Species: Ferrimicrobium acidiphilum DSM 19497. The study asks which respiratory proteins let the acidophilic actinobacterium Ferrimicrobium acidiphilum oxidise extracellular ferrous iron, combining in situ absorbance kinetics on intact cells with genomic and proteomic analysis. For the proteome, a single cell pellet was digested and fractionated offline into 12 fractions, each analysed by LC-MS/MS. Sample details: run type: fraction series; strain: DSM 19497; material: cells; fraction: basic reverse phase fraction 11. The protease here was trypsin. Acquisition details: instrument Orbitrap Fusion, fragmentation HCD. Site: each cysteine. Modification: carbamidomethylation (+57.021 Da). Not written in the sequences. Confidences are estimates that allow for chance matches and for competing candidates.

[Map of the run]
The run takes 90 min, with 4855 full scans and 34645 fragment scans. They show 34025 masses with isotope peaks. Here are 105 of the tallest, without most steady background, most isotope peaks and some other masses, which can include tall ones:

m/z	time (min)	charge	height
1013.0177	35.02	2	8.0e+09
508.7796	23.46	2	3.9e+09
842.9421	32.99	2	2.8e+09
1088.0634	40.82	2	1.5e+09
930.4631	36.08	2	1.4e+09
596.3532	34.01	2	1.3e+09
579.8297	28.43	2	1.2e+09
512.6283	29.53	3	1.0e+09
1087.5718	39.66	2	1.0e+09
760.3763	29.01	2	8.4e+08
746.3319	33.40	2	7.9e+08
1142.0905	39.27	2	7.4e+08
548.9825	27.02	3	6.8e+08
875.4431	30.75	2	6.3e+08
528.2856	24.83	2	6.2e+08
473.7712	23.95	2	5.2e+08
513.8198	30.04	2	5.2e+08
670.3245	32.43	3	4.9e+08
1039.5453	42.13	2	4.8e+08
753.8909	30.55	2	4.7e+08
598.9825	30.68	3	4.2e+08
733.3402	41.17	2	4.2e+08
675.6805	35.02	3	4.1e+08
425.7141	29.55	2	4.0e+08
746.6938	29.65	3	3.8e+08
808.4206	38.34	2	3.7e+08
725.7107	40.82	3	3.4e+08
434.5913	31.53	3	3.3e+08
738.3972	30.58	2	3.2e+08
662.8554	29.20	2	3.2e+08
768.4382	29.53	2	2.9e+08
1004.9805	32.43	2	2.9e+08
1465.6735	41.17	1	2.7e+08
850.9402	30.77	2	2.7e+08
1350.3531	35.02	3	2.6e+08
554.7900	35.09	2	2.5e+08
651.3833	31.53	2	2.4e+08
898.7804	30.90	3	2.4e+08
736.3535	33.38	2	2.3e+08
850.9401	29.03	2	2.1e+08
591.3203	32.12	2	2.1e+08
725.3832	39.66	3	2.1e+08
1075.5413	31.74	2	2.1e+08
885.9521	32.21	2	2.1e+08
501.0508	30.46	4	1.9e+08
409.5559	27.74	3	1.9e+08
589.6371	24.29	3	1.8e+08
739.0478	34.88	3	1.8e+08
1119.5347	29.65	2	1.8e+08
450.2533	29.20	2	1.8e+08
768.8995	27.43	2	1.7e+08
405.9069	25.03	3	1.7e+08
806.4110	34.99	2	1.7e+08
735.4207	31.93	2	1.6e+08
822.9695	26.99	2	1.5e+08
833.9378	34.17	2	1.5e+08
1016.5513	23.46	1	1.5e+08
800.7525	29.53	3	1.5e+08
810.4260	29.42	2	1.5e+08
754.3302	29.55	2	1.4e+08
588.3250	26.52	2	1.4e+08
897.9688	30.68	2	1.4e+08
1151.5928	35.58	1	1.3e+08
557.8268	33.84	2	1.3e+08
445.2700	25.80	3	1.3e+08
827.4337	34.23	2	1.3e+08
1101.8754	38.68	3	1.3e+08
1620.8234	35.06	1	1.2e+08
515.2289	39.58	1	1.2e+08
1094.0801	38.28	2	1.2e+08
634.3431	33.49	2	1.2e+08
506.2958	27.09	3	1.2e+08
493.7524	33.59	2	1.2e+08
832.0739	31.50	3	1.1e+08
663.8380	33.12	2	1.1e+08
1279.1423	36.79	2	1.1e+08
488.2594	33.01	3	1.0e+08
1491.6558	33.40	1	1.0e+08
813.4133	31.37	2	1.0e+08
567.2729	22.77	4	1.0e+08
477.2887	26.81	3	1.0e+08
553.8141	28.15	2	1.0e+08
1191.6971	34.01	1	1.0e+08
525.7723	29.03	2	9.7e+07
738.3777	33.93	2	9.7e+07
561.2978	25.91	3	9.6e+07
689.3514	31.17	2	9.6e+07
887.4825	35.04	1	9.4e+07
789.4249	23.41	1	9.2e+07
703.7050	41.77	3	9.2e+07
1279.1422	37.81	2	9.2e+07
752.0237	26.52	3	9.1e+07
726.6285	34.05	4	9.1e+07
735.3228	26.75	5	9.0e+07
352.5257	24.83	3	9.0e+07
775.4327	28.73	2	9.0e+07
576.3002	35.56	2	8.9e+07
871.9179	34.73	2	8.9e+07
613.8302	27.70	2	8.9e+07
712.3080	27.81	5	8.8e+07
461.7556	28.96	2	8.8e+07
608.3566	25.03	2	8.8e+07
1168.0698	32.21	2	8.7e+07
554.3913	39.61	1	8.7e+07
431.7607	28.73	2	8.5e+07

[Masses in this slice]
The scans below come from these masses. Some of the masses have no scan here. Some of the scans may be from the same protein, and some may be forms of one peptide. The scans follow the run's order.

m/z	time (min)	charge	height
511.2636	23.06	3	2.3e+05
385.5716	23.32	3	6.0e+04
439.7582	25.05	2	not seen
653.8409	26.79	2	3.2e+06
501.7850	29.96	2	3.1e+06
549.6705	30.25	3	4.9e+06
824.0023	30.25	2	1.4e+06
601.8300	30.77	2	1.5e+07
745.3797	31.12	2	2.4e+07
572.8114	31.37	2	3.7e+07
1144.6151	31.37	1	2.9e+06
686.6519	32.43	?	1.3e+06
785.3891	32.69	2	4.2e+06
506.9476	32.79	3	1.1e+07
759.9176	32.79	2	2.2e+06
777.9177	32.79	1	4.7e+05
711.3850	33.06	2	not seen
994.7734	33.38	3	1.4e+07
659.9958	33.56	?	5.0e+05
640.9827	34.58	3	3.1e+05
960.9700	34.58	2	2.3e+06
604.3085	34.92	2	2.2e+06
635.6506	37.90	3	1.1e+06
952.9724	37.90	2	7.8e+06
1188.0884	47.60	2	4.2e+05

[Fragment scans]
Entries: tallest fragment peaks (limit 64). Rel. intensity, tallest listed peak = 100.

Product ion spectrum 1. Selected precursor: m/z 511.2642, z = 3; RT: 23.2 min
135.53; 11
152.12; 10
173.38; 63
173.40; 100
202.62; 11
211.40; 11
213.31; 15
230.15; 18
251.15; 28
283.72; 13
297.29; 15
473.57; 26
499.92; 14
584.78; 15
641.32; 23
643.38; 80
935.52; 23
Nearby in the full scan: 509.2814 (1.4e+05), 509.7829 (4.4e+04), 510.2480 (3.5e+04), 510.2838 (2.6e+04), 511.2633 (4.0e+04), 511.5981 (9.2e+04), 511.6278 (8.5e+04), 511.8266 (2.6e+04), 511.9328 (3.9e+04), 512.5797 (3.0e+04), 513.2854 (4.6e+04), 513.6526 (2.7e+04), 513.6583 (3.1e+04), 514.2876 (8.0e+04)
Putative peptide: LHLHFEHLNSER
How sure: 0.60
Alternative assignments: none
Protein: DUF58 domain-containing protein (FEAC_03290, A0A0D8FYW0), if the peptide is right
Marked peaks: {"584.78": "y9²⁺", "641.32": "y10²⁺", "473.57": "y11³⁺", "251.15": "b2"}

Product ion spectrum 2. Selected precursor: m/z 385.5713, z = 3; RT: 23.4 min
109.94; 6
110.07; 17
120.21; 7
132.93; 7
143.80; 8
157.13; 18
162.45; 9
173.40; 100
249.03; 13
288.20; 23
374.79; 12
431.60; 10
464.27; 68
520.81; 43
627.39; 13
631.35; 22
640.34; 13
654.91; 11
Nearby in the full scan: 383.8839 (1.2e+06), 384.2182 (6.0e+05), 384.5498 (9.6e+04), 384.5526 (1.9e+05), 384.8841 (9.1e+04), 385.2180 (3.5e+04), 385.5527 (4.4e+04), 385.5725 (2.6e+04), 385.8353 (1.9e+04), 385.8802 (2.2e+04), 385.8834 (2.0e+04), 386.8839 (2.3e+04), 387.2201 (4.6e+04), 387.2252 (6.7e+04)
Putative peptide: no reliable match

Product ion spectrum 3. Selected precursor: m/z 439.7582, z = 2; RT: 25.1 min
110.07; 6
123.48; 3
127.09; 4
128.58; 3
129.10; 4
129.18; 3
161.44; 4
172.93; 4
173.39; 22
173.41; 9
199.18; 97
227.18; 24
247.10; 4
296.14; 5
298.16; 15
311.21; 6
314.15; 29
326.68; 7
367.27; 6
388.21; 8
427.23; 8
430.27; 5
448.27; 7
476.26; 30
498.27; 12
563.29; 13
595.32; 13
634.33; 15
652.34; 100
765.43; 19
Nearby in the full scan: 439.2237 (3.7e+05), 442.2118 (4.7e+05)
Putative peptide: LLGPALHSA
How sure: 0.99
Alternative assignments: none
Protein: TIGR04255 family protein (FEAC_19990, A0A0D8FTL0)
Marked peaks: {"314.15": "y3", "427.23": "y4", "498.27": "y5", "595.32": "y6", "298.16": "y6²⁺", "652.34": "y7", "326.68": "y7²⁺", "765.43": "y8", "227.18": "b2", "296.14": "y3-H2O", "634.33": "y7-H2O", "199.18": "a2", "110.07": "immonium H"}

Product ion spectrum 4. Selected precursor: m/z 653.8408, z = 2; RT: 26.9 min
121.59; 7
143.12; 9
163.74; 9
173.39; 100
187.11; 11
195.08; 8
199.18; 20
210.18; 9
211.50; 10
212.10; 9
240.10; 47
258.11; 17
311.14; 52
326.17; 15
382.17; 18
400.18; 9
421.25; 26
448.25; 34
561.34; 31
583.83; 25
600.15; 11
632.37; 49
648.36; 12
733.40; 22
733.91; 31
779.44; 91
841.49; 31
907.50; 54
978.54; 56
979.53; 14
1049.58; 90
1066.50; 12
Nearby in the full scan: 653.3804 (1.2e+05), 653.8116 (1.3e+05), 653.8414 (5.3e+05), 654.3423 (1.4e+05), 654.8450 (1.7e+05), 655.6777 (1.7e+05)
Putative peptide: EQAAQFAITATR
How sure: 0.99
Alternative assignments: none
Protein: Uncharacterized protein (FEAC_20850, A0A0D8FSH9)
Marked peaks: {"448.25": "y4", "561.34": "y5", "632.37": "y6", "779.44": "y7", "907.50": "y8", "978.54": "y9", "1049.58": "y10", "258.11": "b2", "400.18": "b4", "240.10": "b2-H2O", "311.14": "b3-H2O", "382.17": "b4-H2O"}

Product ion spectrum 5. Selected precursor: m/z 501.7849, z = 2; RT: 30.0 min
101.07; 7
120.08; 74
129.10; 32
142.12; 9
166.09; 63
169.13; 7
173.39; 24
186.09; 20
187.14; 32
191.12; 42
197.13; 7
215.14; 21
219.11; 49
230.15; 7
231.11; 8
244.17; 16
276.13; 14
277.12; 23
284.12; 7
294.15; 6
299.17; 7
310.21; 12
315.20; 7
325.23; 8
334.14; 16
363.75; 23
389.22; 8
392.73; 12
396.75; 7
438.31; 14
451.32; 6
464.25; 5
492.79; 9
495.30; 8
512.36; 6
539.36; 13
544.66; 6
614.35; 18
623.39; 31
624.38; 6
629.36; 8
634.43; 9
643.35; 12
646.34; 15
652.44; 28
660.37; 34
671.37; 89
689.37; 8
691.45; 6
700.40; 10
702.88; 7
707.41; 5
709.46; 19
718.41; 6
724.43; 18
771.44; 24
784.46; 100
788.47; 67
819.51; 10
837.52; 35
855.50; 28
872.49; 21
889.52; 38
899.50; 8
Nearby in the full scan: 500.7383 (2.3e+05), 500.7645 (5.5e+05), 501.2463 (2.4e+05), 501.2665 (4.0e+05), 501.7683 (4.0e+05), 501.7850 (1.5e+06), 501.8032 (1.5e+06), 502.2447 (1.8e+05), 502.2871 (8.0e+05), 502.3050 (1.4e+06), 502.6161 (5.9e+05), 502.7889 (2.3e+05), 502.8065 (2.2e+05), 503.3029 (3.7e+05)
Putative peptide: FALGIGEAPK
How sure: 0.99
Alternative assignments: none
Protein: NADH-quinone oxidoreductase (nqo3, A0A0D8FYQ4)
Marked peaks: {"244.17": "y2", "315.20": "y3", "614.35": "y6", "671.37": "y7", "784.46": "y8", "392.73": "y8²⁺", "855.50": "y9", "219.11": "b2", "389.22": "b4", "129.10": "y1-H2O", "191.12": "a2", "120.08": "immonium F"}

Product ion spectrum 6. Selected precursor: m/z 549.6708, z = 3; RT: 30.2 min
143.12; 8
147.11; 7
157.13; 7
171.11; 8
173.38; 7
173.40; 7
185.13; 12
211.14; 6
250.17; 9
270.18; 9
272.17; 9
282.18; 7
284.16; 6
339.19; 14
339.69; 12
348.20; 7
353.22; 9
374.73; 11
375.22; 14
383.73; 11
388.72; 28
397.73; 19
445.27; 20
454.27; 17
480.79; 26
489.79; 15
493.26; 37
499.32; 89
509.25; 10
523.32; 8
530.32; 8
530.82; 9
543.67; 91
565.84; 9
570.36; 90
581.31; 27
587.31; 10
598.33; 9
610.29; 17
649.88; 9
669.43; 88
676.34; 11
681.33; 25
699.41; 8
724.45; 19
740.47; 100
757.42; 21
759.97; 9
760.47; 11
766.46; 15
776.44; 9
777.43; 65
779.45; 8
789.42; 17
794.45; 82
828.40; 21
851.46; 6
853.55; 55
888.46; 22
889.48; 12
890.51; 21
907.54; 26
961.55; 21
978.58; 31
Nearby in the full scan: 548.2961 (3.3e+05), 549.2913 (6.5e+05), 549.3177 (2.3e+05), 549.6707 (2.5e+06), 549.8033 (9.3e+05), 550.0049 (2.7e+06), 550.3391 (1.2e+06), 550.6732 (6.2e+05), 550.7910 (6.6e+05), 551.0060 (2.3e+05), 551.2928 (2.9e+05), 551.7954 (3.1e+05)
Putative peptide: QAIREPVLAVAPALAK
How sure: 0.99
Alternative assignments: none
Protein: NADH-quinone oxidoreductase (nqo3, A0A0D8FYQ4)
Marked peaks: {"147.11": "y1", "499.32": "y5", "250.17": "y5²⁺", "570.36": "y6", "669.43": "y7", "740.47": "y8", "853.55": "y9", "724.45": "y14²⁺", "759.97": "y15²⁺", "598.33": "b5", "348.20": "b6²⁺", "794.45": "b7", "397.73": "b7²⁺", "907.54": "b8", "454.27": "b8²⁺", "978.58": "b9", "489.79": "b9²⁺", "581.31": "b5-NH3", "339.19": "b6-H2O²⁺", "339.69": "b6-NH3²⁺", "776.44": "b7-H2O", "777.43": "b7-NH3", "388.72": "b7-H2O²⁺", "890.51": "b8-NH3", "445.27": "b8-H2O²⁺", "961.55": "b9-NH3", "480.79": "b9-H2O²⁺", "530.32": "b10-H2O²⁺", "565.84": "b11-H2O²⁺", "649.88": "b13-H2O²⁺", "766.46": "a7", "543.67": "prec-H2O³⁺", "143.12": "int(AV-CO)", "157.13": "int(AI-CO)", "171.11": "int(AV)", "185.13": "int(AI)", "282.18": "int(PAL)", "353.22": "int(APAL)", "530.82": "b10-H2O²⁺ iso1", "760.47": "y15²⁺ iso1"}
Probably mixed in: GVLFATGGYGR, 2+, precursor 549.29. Ions: b3 270.18, y5 509.25, y6 610.29, y7 681.33, y8 828.40

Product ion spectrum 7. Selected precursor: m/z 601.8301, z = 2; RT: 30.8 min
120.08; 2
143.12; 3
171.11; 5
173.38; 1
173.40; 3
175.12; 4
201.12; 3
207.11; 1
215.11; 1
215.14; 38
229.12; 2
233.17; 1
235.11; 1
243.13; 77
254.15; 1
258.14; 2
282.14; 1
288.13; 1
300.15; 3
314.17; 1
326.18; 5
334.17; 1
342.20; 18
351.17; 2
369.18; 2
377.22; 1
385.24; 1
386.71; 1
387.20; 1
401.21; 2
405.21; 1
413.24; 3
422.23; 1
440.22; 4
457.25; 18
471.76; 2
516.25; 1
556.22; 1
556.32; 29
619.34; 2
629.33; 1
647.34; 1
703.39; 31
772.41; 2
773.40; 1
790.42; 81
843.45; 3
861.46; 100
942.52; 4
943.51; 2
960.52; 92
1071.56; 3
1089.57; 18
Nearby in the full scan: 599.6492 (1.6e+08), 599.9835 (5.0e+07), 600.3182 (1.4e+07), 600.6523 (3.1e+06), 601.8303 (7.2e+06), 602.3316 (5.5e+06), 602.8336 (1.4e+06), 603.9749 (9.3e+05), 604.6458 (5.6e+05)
Putative peptide: IEVASFVNPAR
How sure: 0.99
Alternative assignments: none
Protein: Hydroxymethylglutaryl-CoA lyase YngG (yngG2, A0A0D8FUS3)
Marked peaks: {"175.12": "y1", "457.25": "y4", "556.32": "y5", "703.39": "y6", "790.42": "y7", "861.46": "y8", "960.52": "y9", "1089.57": "y10", "243.13": "b2", "342.20": "b3", "413.24": "b4", "647.34": "b6", "326.18": "y3-NH3", "440.22": "y4-NH3", "772.41": "y7-H2O", "773.40": "y7-NH3", "386.71": "y7-H2O²⁺", "387.20": "y7-NH3²⁺", "843.45": "y8-H2O", "422.23": "y8-H2O²⁺", "942.52": "y9-H2O", "943.51": "y9-NH3", "471.76": "y9-H2O²⁺", "1071.56": "y10-H2O", "629.33": "b6-H2O", "215.14": "a2", "385.24": "a4", "143.12": "int(VA-CO)", "171.11": "int(VA)", "201.12": "int(EV-CO)", "207.11": "int(SF-CO)", "229.12": "int(EV)", "235.11": "int(SF)", "258.14": "int(VAS)", "282.14": "int(EVA-H2O)", "300.15": "int(EVA)", "334.17": "int(SFV)", "405.21": "int(VASF)", "120.08": "immonium F"}

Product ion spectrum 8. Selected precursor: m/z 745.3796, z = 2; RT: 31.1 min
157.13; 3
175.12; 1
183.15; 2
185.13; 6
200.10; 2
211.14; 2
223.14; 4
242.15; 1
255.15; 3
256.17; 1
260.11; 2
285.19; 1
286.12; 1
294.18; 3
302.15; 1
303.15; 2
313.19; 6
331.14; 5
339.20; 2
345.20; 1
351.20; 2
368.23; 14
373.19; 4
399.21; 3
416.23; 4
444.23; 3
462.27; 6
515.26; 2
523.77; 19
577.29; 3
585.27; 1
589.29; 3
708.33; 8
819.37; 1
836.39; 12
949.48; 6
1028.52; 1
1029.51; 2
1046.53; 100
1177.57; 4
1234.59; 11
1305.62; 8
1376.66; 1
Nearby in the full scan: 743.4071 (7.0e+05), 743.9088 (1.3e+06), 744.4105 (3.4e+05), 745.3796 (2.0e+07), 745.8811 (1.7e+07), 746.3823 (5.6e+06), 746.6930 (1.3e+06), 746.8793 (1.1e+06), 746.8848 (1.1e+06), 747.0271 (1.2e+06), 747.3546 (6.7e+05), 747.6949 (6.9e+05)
Putative peptide: LAAGMPLQMDSTVR
How sure: 0.99
Alternative assignments: none
Protein: Endolytic murein transglycosylase (mltG, A0A0D8FXI7)
Marked peaks: {"175.12": "y1", "462.27": "y4", "577.29": "y5", "708.33": "y6", "836.39": "y7", "949.48": "y8", "1046.53": "y9", "523.77": "y9²⁺", "1177.57": "y10", "589.29": "y10²⁺", "1234.59": "y11", "1305.62": "y12", "1376.66": "y13", "185.13": "b2", "256.17": "b3", "313.19": "b4", "444.23": "b5", "819.37": "y7-NH3", "1028.52": "y9-H2O", "1029.51": "y9-NH3", "515.26": "y9-NH3²⁺", "157.13": "a2", "285.19": "a4", "416.23": "a5", "183.15": "int(PL-CO)", "200.10": "int(AAG)", "211.14": "int(PL)", "242.15": "int(LQ)", "260.11": "int(QM)", "286.12": "int(GMP)", "331.14": "int(AAGM)", "339.20": "int(PLQ)", "373.19": "int(LQM)", "399.21": "int(GMPL)", "585.27": "int(PLQMD)"}

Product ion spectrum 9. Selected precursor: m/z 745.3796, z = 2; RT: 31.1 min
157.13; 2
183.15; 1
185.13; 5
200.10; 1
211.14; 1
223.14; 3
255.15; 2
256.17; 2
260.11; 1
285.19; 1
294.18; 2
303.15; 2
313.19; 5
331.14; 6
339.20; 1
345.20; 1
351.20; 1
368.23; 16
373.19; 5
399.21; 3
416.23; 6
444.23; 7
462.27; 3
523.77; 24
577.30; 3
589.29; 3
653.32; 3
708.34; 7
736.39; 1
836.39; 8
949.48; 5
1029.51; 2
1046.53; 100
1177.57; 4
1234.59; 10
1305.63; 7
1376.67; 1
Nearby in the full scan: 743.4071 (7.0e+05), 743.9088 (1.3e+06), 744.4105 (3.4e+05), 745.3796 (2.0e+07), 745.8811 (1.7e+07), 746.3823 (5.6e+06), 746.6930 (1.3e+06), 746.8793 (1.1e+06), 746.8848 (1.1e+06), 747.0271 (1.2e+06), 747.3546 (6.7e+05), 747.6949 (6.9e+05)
The same precursor as scan 8 and at about the same time. Recurring here: scan 8's y8, y9, y9²⁺, y10, y10²⁺, y11, y12 and y13.
Putative peptide: LAAGMPLQMDSTVR
How sure: 0.99
Alternative assignments: none
Protein: Endolytic murein transglycosylase (mltG, A0A0D8FXI7)
Marked peaks: {"462.27": "y4", "577.30": "y5", "708.34": "y6", "836.39": "y7", "949.48": "y8", "1046.53": "y9", "523.77": "y9²⁺", "1177.57": "y10", "589.29": "y10²⁺", "1234.59": "y11", "1305.63": "y12", "653.32": "y12²⁺", "1376.67": "y13", "185.13": "b2", "256.17": "b3", "313.19": "b4", "444.23": "b5", "1029.51": "y9-NH3", "157.13": "a2", "285.19": "a4", "416.23": "a5", "183.15": "int(PL-CO)", "200.10": "int(AAG)", "211.14": "int(PL)", "260.11": "int(QM)", "331.14": "int(AAGM)", "339.20": "int(PLQ)", "373.19": "int(LQM)", "399.21": "int(GMPL)"}

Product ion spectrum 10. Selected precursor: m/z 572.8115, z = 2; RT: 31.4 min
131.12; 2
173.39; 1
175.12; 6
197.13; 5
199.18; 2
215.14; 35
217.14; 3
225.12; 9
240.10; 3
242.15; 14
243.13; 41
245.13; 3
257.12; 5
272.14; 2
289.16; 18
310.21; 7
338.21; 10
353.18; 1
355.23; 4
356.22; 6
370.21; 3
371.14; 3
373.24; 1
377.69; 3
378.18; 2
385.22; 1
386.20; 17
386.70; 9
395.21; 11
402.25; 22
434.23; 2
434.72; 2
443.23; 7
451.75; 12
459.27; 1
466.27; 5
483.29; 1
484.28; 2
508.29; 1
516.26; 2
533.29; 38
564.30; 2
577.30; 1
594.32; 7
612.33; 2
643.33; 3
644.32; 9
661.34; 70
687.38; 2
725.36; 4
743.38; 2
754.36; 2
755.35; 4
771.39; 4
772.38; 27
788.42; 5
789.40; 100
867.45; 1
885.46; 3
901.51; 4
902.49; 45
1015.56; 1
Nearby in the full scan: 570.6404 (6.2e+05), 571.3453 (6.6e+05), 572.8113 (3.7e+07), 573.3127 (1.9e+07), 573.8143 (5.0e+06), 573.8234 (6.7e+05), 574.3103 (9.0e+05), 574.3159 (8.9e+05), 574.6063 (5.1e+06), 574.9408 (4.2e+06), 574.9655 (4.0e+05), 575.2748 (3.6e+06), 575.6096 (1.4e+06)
Putative peptide: ELIQQMLNR
How sure: 0.99
Alternative assignments: none
Protein: Endolytic murein transglycosylase (mltG, A0A0D8FXI7)
Marked peaks: {"175.12": "y1", "289.16": "y2", "402.25": "y3", "533.29": "y4", "661.34": "y5", "789.40": "y6", "395.21": "y6²⁺", "902.49": "y7", "451.75": "y7²⁺", "1015.56": "y8", "508.29": "y8²⁺", "243.13": "b2", "356.22": "b3", "484.28": "b4", "612.33": "b5", "743.38": "b6", "272.14": "y2-NH3", "385.22": "y3-NH3", "516.26": "y4-NH3", "644.32": "y5-NH3", "772.38": "y6-NH3", "386.70": "y6-NH3²⁺", "885.46": "y7-NH3", "443.23": "y7-NH3²⁺", "225.12": "b2-H2O", "338.21": "b3-H2O", "466.27": "b4-H2O", "594.32": "b5-H2O", "725.36": "b6-H2O", "215.14": "a2", "217.14": "int(ML-CO)", "242.15": "int(IQ)", "245.13": "int(ML)", "257.12": "int(QQ)", "355.23": "int(LIQ)", "370.21": "int(IQQ)", "483.29": "int(LIQQ)"}

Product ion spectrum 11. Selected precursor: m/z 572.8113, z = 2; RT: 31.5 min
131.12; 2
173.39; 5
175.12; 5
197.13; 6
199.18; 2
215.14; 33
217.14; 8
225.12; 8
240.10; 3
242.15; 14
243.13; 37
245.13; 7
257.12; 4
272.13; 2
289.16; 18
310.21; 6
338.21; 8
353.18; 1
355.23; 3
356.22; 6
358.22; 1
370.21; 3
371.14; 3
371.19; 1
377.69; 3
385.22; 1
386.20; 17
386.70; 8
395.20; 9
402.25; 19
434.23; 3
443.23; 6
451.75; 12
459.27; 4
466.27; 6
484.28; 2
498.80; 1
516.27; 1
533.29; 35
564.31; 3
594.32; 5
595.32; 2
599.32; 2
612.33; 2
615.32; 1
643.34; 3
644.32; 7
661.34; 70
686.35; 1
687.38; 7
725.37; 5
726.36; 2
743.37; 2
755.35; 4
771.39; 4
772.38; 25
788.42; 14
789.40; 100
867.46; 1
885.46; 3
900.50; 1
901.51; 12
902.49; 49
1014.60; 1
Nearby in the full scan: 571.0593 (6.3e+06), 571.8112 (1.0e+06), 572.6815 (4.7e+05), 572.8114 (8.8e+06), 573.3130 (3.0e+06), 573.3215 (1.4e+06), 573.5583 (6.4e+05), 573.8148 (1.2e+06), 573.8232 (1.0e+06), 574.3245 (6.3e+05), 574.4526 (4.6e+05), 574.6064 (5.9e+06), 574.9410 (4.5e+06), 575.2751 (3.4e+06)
Same precursor as scan 10 and at about the same time. Recurring here: that scan's y2, y3, y4, y5, y6, y6²⁺, y7 and y7²⁺.
Putative peptide: ELIQQMLNR
How sure: 0.99
Alternative assignments: none
Protein: Endolytic murein transglycosylase (mltG, A0A0D8FXI7)
Marked peaks: {"175.12": "y1", "289.16": "y2", "402.25": "y3", "533.29": "y4", "661.34": "y5", "789.40": "y6", "395.20": "y6²⁺", "902.49": "y7", "451.75": "y7²⁺", "243.13": "b2", "356.22": "b3", "484.28": "b4", "612.33": "b5", "743.37": "b6", "272.13": "y2-NH3", "385.22": "y3-NH3", "644.32": "y5-NH3", "772.38": "y6-NH3", "386.70": "y6-NH3²⁺", "885.46": "y7-NH3", "443.23": "y7-NH3²⁺", "225.12": "b2-H2O", "338.21": "b3-H2O", "466.27": "b4-H2O", "594.32": "b5-H2O", "725.37": "b6-H2O", "215.14": "a2", "217.14": "int(ML-CO)", "242.15": "int(IQ)", "245.13": "int(ML)", "257.12": "int(QQ)", "355.23": "int(LIQ)", "370.21": "int(IQQ)"}

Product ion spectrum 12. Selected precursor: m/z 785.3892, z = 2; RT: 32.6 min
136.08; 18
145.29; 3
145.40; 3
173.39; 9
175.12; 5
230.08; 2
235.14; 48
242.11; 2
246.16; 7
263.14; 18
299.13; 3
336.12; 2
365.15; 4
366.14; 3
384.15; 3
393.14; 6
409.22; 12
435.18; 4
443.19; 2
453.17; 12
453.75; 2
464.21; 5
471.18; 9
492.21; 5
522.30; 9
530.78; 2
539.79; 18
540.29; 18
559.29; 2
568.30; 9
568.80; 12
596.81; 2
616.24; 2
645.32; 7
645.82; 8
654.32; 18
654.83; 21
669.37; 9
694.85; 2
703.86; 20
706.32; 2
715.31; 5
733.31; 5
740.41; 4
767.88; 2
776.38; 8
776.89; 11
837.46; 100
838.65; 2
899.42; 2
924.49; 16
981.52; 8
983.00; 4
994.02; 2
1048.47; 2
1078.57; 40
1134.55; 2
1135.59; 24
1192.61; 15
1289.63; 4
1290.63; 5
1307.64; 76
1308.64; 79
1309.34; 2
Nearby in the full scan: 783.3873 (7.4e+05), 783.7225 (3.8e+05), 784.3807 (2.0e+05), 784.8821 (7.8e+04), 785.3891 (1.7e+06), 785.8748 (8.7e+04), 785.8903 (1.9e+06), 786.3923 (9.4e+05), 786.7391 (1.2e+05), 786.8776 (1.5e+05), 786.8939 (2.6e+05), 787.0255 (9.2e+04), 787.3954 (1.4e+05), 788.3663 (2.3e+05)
Putative peptide: YVN[Deamidated]GGPGSPAFLYAR
How sure: 0.99
Alternative assignments: none
Protein: Kynureninase (kynU, A0A0D8FX77)
Marked peaks: {"175.12": "y1", "246.16": "y2", "409.22": "y3", "522.30": "y4", "669.37": "y5", "740.41": "y6", "837.46": "y7", "924.49": "y8", "981.52": "y9", "1078.57": "y10", "539.79": "y10²⁺", "1135.59": "y11", "568.30": "y11²⁺", "1192.61": "y12", "596.81": "y12²⁺", "1307.64": "y13", "654.32": "y13²⁺", "703.86": "y14²⁺", "263.14": "b2", "435.18": "b4", "492.21": "b5", "733.31": "b8", "1048.47": "b11", "453.75": "y8-H2O²⁺", "530.78": "y10-H2O²⁺", "559.29": "y11-H2O²⁺", "1289.63": "y13-H2O", "645.32": "y13-H2O²⁺", "694.85": "y14-H2O²⁺", "715.31": "b8-H2O", "235.14": "a2", "464.21": "a5", "776.38": "prec-H2O²⁺", "230.08": "int(N[Deamidated]GG)", "242.11": "int(PGS)", "299.13": "int(GPGS)", "136.08": "immonium Y", "540.29": "y10²⁺ iso1", "568.80": "y11²⁺ iso1", "645.82": "y13-H2O²⁺ iso1", "654.83": "y13²⁺ iso1", "776.89": "prec-H2O²⁺ iso1", "1290.63": "y13-H2O iso1", "1308.64": "y13 iso1"}

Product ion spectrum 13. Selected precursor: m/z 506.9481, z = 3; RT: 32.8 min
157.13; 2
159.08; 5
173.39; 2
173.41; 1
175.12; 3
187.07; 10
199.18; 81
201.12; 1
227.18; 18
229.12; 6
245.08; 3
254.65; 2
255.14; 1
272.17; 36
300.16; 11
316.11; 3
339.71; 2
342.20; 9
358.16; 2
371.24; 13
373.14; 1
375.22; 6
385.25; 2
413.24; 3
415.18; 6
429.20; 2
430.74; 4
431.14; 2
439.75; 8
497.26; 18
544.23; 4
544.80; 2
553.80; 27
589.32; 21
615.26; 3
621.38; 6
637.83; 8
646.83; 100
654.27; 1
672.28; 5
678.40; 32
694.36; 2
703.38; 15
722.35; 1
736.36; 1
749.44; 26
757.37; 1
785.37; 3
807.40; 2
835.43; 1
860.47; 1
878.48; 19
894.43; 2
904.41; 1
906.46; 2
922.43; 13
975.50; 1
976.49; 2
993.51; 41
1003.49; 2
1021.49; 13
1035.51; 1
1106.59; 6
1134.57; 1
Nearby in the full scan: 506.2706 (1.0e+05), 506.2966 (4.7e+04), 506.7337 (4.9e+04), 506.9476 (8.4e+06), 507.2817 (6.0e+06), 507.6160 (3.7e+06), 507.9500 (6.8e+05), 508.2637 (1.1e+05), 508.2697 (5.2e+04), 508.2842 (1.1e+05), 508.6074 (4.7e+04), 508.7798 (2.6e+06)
Putative peptide: LIDALDEAGIHVPR
How sure: 0.99
Alternative assignments: none
Protein: NADH-quinone oxidoreductase (nqo3, A0A0D8FYQ4)
Marked peaks: {"175.12": "y1", "272.17": "y2", "371.24": "y3", "254.65": "y4²⁺", "621.38": "y5", "678.40": "y6", "339.71": "y6²⁺", "749.44": "y7", "375.22": "y7²⁺", "878.48": "y8", "439.75": "y8²⁺", "993.51": "y9", "497.26": "y9²⁺", "1106.59": "y10", "553.80": "y10²⁺", "589.32": "y11²⁺", "646.83": "y12²⁺", "703.38": "y13²⁺", "227.18": "b2", "342.20": "b3", "413.24": "b4", "860.47": "y8-H2O", "430.74": "y8-H2O²⁺", "975.50": "y9-H2O", "976.49": "y9-NH3", "544.80": "y10-H2O²⁺", "637.83": "y12-H2O²⁺", "199.18": "a2", "385.25": "a4", "159.08": "int(DA-CO)", "187.07": "int(DA)", "201.12": "int(ID-CO)", "229.12": "int(ID)", "245.08": "int(DE)", "300.16": "int(IDA)", "316.11": "int(DEA)", "358.16": "int(LDE)", "373.14": "int(DEAG)", "415.18": "int(DALD)", "429.20": "int(ALDE)"}

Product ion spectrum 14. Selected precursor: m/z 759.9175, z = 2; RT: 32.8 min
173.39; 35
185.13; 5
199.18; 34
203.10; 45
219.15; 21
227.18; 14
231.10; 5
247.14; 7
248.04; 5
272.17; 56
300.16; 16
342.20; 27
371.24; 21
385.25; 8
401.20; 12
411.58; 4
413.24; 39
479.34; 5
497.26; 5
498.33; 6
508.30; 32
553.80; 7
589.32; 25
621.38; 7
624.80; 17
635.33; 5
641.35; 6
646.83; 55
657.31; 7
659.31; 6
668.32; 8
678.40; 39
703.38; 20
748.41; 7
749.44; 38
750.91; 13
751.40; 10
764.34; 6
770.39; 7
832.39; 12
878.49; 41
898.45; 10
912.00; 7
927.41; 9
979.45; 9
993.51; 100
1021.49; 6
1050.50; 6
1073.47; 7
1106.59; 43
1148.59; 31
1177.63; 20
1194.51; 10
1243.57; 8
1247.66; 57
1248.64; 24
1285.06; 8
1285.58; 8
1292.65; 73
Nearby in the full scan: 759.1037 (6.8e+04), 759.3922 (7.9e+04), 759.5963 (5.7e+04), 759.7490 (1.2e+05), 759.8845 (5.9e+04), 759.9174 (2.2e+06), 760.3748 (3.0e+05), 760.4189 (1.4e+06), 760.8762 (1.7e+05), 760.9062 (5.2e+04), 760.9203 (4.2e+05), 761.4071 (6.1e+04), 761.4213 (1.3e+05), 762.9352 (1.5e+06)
The same neutral mass as scan 13, at another charge and at about the same time. The peaks in common include scan 13's y8, y9, y9²⁺, y10, y10²⁺, y11²⁺, y12²⁺ and y13²⁺.
Putative peptide: LIDALDEAGIHVPR
How sure: 0.99
Alternative assignments: none
Protein: NADH-quinone oxidoreductase (nqo3, A0A0D8FYQ4)
Marked peaks: {"272.17": "y2", "371.24": "y3", "508.30": "y4", "621.38": "y5", "678.40": "y6", "749.44": "y7", "878.49": "y8", "993.51": "y9", "497.26": "y9²⁺", "1106.59": "y10", "553.80": "y10²⁺", "1177.63": "y11", "589.32": "y11²⁺", "1292.65": "y12", "646.83": "y12²⁺", "703.38": "y13²⁺", "227.18": "b2", "342.20": "b3", "413.24": "b4", "641.35": "b6", "770.39": "b7", "898.45": "b9", "1148.59": "b11", "1247.66": "b12", "199.18": "a2", "385.25": "a4", "750.91": "prec-H2O²⁺", "751.40": "prec-NH3²⁺", "185.13": "int(AL)", "300.16": "int(IDA)"}

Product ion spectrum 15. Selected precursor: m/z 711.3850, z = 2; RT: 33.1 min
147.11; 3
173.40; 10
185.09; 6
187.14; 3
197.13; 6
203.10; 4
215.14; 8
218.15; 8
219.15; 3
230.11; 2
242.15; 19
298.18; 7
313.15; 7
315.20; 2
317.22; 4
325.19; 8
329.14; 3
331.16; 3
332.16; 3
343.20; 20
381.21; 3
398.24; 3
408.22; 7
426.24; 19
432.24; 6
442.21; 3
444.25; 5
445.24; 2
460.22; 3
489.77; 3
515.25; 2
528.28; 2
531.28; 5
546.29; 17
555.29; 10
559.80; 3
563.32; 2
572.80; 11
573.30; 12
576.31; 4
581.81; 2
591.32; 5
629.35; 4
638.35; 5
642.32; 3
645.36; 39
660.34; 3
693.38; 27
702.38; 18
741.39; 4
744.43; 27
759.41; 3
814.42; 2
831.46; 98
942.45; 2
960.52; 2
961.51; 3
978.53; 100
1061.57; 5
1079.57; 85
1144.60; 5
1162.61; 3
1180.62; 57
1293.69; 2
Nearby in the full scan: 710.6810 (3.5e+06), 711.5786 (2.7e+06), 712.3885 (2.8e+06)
Putative peptide: GALTTFSVVNDVAK
How sure: 0.99
Alternative assignments: none
Protein: Potassium-transporting ATPase ATP-binding subunit (kdpB1, A0A0D8FTC7)
Marked peaks: {"147.11": "y1", "218.15": "y2", "317.22": "y3", "432.24": "y4", "546.29": "y5", "645.36": "y6", "744.43": "y7", "831.46": "y8", "978.53": "y9", "489.77": "y9²⁺", "1079.57": "y10", "1180.62": "y11", "242.15": "b3", "343.20": "b4", "444.25": "b5", "591.32": "b6", "528.28": "y5-H2O", "814.42": "y8-NH3", "960.52": "y9-H2O", "961.51": "y9-NH3", "1061.57": "y10-H2O", "531.28": "y10-H2O²⁺", "1162.61": "y11-H2O", "581.81": "y11-H2O²⁺", "638.35": "y12-H2O²⁺", "325.19": "b4-H2O", "426.24": "b5-H2O", "573.30": "b6-H2O", "660.34": "b7-H2O", "759.41": "b8-H2O", "315.20": "a4", "702.38": "prec-H2O²⁺", "185.09": "int(TT-H2O)", "187.14": "int(LT-CO)", "197.13": "int(LT-H2O)", "203.10": "int(TT)", "215.14": "int(LT)", "329.14": "int(VND)"}

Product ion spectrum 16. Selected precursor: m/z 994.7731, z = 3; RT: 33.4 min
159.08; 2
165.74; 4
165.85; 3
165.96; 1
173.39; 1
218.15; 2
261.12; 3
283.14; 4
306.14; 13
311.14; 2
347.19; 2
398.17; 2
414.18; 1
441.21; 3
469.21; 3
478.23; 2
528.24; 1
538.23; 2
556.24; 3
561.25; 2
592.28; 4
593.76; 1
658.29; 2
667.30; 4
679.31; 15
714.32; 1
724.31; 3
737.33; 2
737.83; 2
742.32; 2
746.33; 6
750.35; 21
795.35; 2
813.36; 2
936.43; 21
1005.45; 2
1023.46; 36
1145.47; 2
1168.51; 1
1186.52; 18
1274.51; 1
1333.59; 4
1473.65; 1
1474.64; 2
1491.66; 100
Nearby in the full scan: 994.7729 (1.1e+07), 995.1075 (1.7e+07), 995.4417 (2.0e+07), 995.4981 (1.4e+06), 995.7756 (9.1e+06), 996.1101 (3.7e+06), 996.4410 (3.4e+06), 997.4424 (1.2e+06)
Putative peptide: unidentified

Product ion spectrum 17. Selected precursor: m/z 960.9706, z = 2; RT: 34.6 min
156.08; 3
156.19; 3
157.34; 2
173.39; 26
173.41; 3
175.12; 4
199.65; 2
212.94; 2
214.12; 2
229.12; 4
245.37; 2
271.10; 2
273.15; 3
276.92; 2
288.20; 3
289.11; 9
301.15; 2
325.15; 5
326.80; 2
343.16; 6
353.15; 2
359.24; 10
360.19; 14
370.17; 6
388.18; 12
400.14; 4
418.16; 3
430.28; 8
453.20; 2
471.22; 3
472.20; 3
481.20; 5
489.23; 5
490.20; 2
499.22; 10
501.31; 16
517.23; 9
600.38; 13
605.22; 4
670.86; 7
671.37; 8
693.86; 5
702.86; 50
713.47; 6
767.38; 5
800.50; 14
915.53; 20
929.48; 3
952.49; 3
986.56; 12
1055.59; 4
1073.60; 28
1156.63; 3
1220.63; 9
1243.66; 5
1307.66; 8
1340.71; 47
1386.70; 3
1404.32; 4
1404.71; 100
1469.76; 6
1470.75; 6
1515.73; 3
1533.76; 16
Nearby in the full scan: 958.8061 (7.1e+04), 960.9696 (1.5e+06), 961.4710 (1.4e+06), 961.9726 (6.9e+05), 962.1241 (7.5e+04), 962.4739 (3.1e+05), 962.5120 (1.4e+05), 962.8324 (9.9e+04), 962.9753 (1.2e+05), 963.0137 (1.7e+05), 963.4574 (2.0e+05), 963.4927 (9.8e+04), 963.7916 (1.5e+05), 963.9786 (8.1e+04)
Putative peptide: SSGGVEPSM[Oxidation]SADSIVAAALR
How sure: 0.99
Alternative assignments: none
Protein: NADH-quinone oxidoreductase (nqo3, A0A0D8FYQ4)
Marked peaks: {"175.12": "y1", "288.20": "y2", "359.24": "y3", "430.28": "y4", "501.31": "y5", "600.38": "y6", "713.47": "y7", "800.50": "y8", "915.53": "y9", "986.56": "y10", "1073.60": "y11", "1220.63": "y12", "1307.66": "y13", "1404.71": "y14", "702.86": "y14²⁺", "1533.76": "y15", "767.38": "y15²⁺", "289.11": "b4", "388.18": "b5", "517.23": "b6", "1055.59": "y11-H2O", "1156.63": "y12-CH4SO", "1243.66": "y13-CH4SO", "1340.71": "y14-CH4SO", "1386.70": "y14-H2O", "670.86": "y14-CH4SO²⁺", "693.86": "y14-H2O²⁺", "1469.76": "y15-CH4SO", "271.10": "b4-H2O", "370.17": "b5-H2O", "499.22": "b6-H2O", "360.19": "a5", "489.23": "a6", "214.12": "int(GGV)", "229.12": "int(VE)", "301.15": "int(SGGV)", "343.16": "int(GGVE)", "490.20": "int(PSM[Oxidation]SA)", "605.22": "int(PSM[Oxidation]SAD)", "671.37": "y14-CH4SO²⁺ iso1"}

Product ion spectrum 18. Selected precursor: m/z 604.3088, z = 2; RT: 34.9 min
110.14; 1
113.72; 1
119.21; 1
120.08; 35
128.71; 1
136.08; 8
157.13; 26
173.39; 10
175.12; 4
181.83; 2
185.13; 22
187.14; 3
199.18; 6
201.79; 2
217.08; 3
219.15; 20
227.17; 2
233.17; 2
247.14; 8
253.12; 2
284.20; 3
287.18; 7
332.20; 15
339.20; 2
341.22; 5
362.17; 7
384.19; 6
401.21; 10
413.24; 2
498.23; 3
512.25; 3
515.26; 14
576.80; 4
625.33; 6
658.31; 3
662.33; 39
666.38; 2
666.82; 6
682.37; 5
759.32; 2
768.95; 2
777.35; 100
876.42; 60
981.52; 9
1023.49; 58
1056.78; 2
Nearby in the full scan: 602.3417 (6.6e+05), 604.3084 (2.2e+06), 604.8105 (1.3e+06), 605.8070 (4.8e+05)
Putative peptide: ALFVDFNPQ[Deamidated]R
How sure: 0.95
Alternative assignments: none
Protein: SCP-2 sterol transfer family protein (FEAC_06180, A0A0D8FW49)
Marked peaks: {"175.12": "y1", "401.21": "y3", "515.26": "y4", "662.33": "y5", "777.35": "y6", "876.42": "y7", "1023.49": "y8", "512.25": "y8²⁺", "185.13": "b2", "332.20": "b3", "384.19": "y3-NH3", "498.23": "y4-NH3", "157.13": "a2", "219.15": "int(FV-CO)", "247.14": "int(FV)", "362.17": "int(FVD)", "120.08": "immonium F"}

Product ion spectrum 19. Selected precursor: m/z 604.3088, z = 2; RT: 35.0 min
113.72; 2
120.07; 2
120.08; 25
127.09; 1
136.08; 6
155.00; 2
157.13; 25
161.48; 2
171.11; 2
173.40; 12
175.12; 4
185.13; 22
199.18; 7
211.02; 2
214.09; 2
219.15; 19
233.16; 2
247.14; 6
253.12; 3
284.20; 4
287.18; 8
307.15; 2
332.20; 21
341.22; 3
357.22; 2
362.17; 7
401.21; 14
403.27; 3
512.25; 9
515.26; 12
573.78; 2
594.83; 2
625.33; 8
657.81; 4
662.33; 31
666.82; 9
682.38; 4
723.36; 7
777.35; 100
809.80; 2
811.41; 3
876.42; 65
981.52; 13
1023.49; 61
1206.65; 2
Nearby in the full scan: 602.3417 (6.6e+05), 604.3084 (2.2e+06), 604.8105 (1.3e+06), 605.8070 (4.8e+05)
Same precursor as scan 18 and at about the same time. Shared peaks include that scan's y1, y3, y4, y5, y6, y7, y8 and y8²⁺.
Putative peptide: ALFVDFNPQ[Deamidated]R
How sure: 0.95
Alternative assignments: none
Protein: SCP-2 sterol transfer family protein (FEAC_06180, A0A0D8FW49)
Marked peaks: {"175.12": "y1", "401.21": "y3", "515.26": "y4", "662.33": "y5", "777.35": "y6", "876.42": "y7", "1023.49": "y8", "512.25": "y8²⁺", "185.13": "b2", "332.20": "b3", "157.13": "a2", "219.15": "int(FV-CO)", "247.14": "int(FV)", "362.17": "int(FVD)", "120.08": "immonium F"}

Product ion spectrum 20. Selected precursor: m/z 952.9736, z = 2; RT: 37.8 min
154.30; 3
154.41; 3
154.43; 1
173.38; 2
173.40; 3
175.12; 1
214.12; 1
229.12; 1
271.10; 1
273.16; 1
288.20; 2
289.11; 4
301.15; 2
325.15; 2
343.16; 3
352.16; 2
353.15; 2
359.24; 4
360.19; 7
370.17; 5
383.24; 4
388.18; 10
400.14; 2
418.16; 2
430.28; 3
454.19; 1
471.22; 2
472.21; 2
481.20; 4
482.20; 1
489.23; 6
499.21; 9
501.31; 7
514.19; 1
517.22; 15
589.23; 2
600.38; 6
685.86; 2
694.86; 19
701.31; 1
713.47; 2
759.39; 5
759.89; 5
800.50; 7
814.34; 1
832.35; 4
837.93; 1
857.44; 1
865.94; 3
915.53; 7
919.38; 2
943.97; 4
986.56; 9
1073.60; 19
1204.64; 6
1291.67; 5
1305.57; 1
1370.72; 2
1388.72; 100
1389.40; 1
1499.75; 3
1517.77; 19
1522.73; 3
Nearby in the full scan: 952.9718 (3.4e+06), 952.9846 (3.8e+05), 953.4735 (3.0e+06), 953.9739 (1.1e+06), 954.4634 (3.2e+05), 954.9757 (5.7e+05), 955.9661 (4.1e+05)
Compared with scan 17, this peptide measures about 15.99 Da lighter. Recurring here: scan 17's y4, y5, y6, y7, y8, y9, y10 and y11. Shifted by that mass, divided by the ion's charge: that scan's y12 to 1204.64, y13 to 1291.67, y14 to 1388.72, y14²⁺ to 694.86, y15 to 1517.77.
Putative peptide: SSGGVEPSMSADSIVAAALR
How sure: 0.99
Alternative assignments: none
Protein: NADH-quinone oxidoreductase (nqo3, A0A0D8FYQ4)
Marked peaks: {"175.12": "y1", "288.20": "y2", "359.24": "y3", "430.28": "y4", "501.31": "y5", "600.38": "y6", "713.47": "y7", "800.50": "y8", "915.53": "y9", "986.56": "y10", "1073.60": "y11", "1204.64": "y12", "1291.67": "y13", "1388.72": "y14", "694.86": "y14²⁺", "1517.77": "y15", "759.39": "y15²⁺", "865.94": "y18²⁺", "289.11": "b4", "388.18": "b5", "517.22": "b6", "701.31": "b8", "832.35": "b9", "919.38": "b10", "1305.57": "b14", "1370.72": "y14-H2O", "685.86": "y14-H2O²⁺", "1499.75": "y15-H2O", "271.10": "b4-H2O", "370.17": "b5-H2O", "499.21": "b6-H2O", "814.34": "b9-H2O", "360.19": "a5", "489.23": "a6", "943.97": "prec-H2O²⁺", "214.12": "int(GGV)", "229.12": "int(VE)", "301.15": "int(SGGV)", "343.16": "int(GGVE)", "589.23": "int(PSMSAD)", "759.89": "y15²⁺ iso1"}

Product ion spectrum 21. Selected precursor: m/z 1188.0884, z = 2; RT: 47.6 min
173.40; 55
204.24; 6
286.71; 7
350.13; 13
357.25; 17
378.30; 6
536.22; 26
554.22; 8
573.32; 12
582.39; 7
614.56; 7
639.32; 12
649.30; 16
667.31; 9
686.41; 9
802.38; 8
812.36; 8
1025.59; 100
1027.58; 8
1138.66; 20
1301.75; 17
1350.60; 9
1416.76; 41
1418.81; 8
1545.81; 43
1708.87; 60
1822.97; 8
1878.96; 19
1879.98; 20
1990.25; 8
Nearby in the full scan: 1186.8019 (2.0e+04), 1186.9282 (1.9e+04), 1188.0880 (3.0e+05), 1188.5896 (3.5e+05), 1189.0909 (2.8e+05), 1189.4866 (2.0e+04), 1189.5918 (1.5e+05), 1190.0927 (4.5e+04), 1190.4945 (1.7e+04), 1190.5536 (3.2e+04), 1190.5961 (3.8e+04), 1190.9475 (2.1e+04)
Putative peptide: EGYFGLYEDYLPLELSEPIK
How sure: 0.99
Alternative assignments: none
Protein: DUF58 domain-containing protein (FEAC_03290, A0A0D8FYW0)
Marked peaks: {"357.25": "y3", "573.32": "y5", "686.41": "y6", "1025.59": "y9", "1138.66": "y10", "1301.75": "y11", "1416.76": "y12", "1545.81": "y13", "1708.87": "y14", "1878.96": "y16", "350.13": "b3", "554.22": "b5", "667.31": "b6", "1350.60": "b11", "536.22": "b5-H2O", "649.30": "b6-H2O", "812.36": "b7-H2O", "639.32": "a6"}

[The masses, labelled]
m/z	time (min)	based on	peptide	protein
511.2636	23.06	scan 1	LHLHFEHLNSER (uncertain)	DUF58 domain-containing protein (A0A0D8FYW0), if the peptide is right
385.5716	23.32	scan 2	unknown	-
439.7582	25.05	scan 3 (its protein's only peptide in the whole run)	LLGPALHSA	TIGR04255 family protein (A0A0D8FTL0) (rests on one peptide)
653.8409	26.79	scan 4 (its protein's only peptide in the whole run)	EQAAQFAITATR	Uncharacterized protein (A0A0D8FSH9) (rests on one peptide)
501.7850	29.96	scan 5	FALGIGEAPK	nqo3
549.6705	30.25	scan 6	QAIREPVLAVAPALAK	nqo3
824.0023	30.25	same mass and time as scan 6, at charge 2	QAIREPVLAVAPALAK	nqo3
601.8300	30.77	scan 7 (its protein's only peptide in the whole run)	IEVASFVNPAR	yngG2 (rests on one peptide)
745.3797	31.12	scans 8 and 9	LAAGMPLQMDSTVR	mltG
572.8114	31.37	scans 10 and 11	ELIQQMLNR	mltG
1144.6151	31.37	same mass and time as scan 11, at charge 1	ELIQQMLNR	mltG
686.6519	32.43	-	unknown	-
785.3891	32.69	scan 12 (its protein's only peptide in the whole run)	YVN[Deamidated]GGPGSPAFLYAR	kynU (rests on one peptide)
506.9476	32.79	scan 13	LIDALDEAGIHVPR	nqo3
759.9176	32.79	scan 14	LIDALDEAGIHVPR	nqo3
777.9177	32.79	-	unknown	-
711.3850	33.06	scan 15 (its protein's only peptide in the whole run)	GALTTFSVVNDVAK	kdpB1 (rests on one peptide)
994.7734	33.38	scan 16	unknown	-
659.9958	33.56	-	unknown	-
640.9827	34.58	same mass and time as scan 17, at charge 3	SSGGVEPSM[Oxidation]SADSIVAAALR	nqo3
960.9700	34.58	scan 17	SSGGVEPSM[Oxidation]SADSIVAAALR	nqo3
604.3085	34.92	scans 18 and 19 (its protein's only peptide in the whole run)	ALFVDFNPQ[Deamidated]R	SCP-2 sterol transfer family protein (A0A0D8FW49) (rests on one peptide)
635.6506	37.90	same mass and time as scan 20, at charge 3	SSGGVEPSMSADSIVAAALR	nqo3
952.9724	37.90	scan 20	SSGGVEPSMSADSIVAAALR	nqo3
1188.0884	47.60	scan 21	EGYFGLYEDYLPLELSEPIK	DUF58 domain-containing protein (A0A0D8FYW0)

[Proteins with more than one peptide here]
- Scans 5, 6, 13, 14, 17 and 20: 4 peptides of NADH-quinone oxidoreductase (nqo3, A0A0D8FYQ4). These scans cover residues 23-36, 506-525, 707-716 and 763-778 of its 838 residues.
- Scans 8, 9, 10 and 11: 2 peptides of Endolytic murein transglycosylase (mltG, A0A0D8FXI7). These scans cover residues 177-185 and 237-250 of its 334 residues.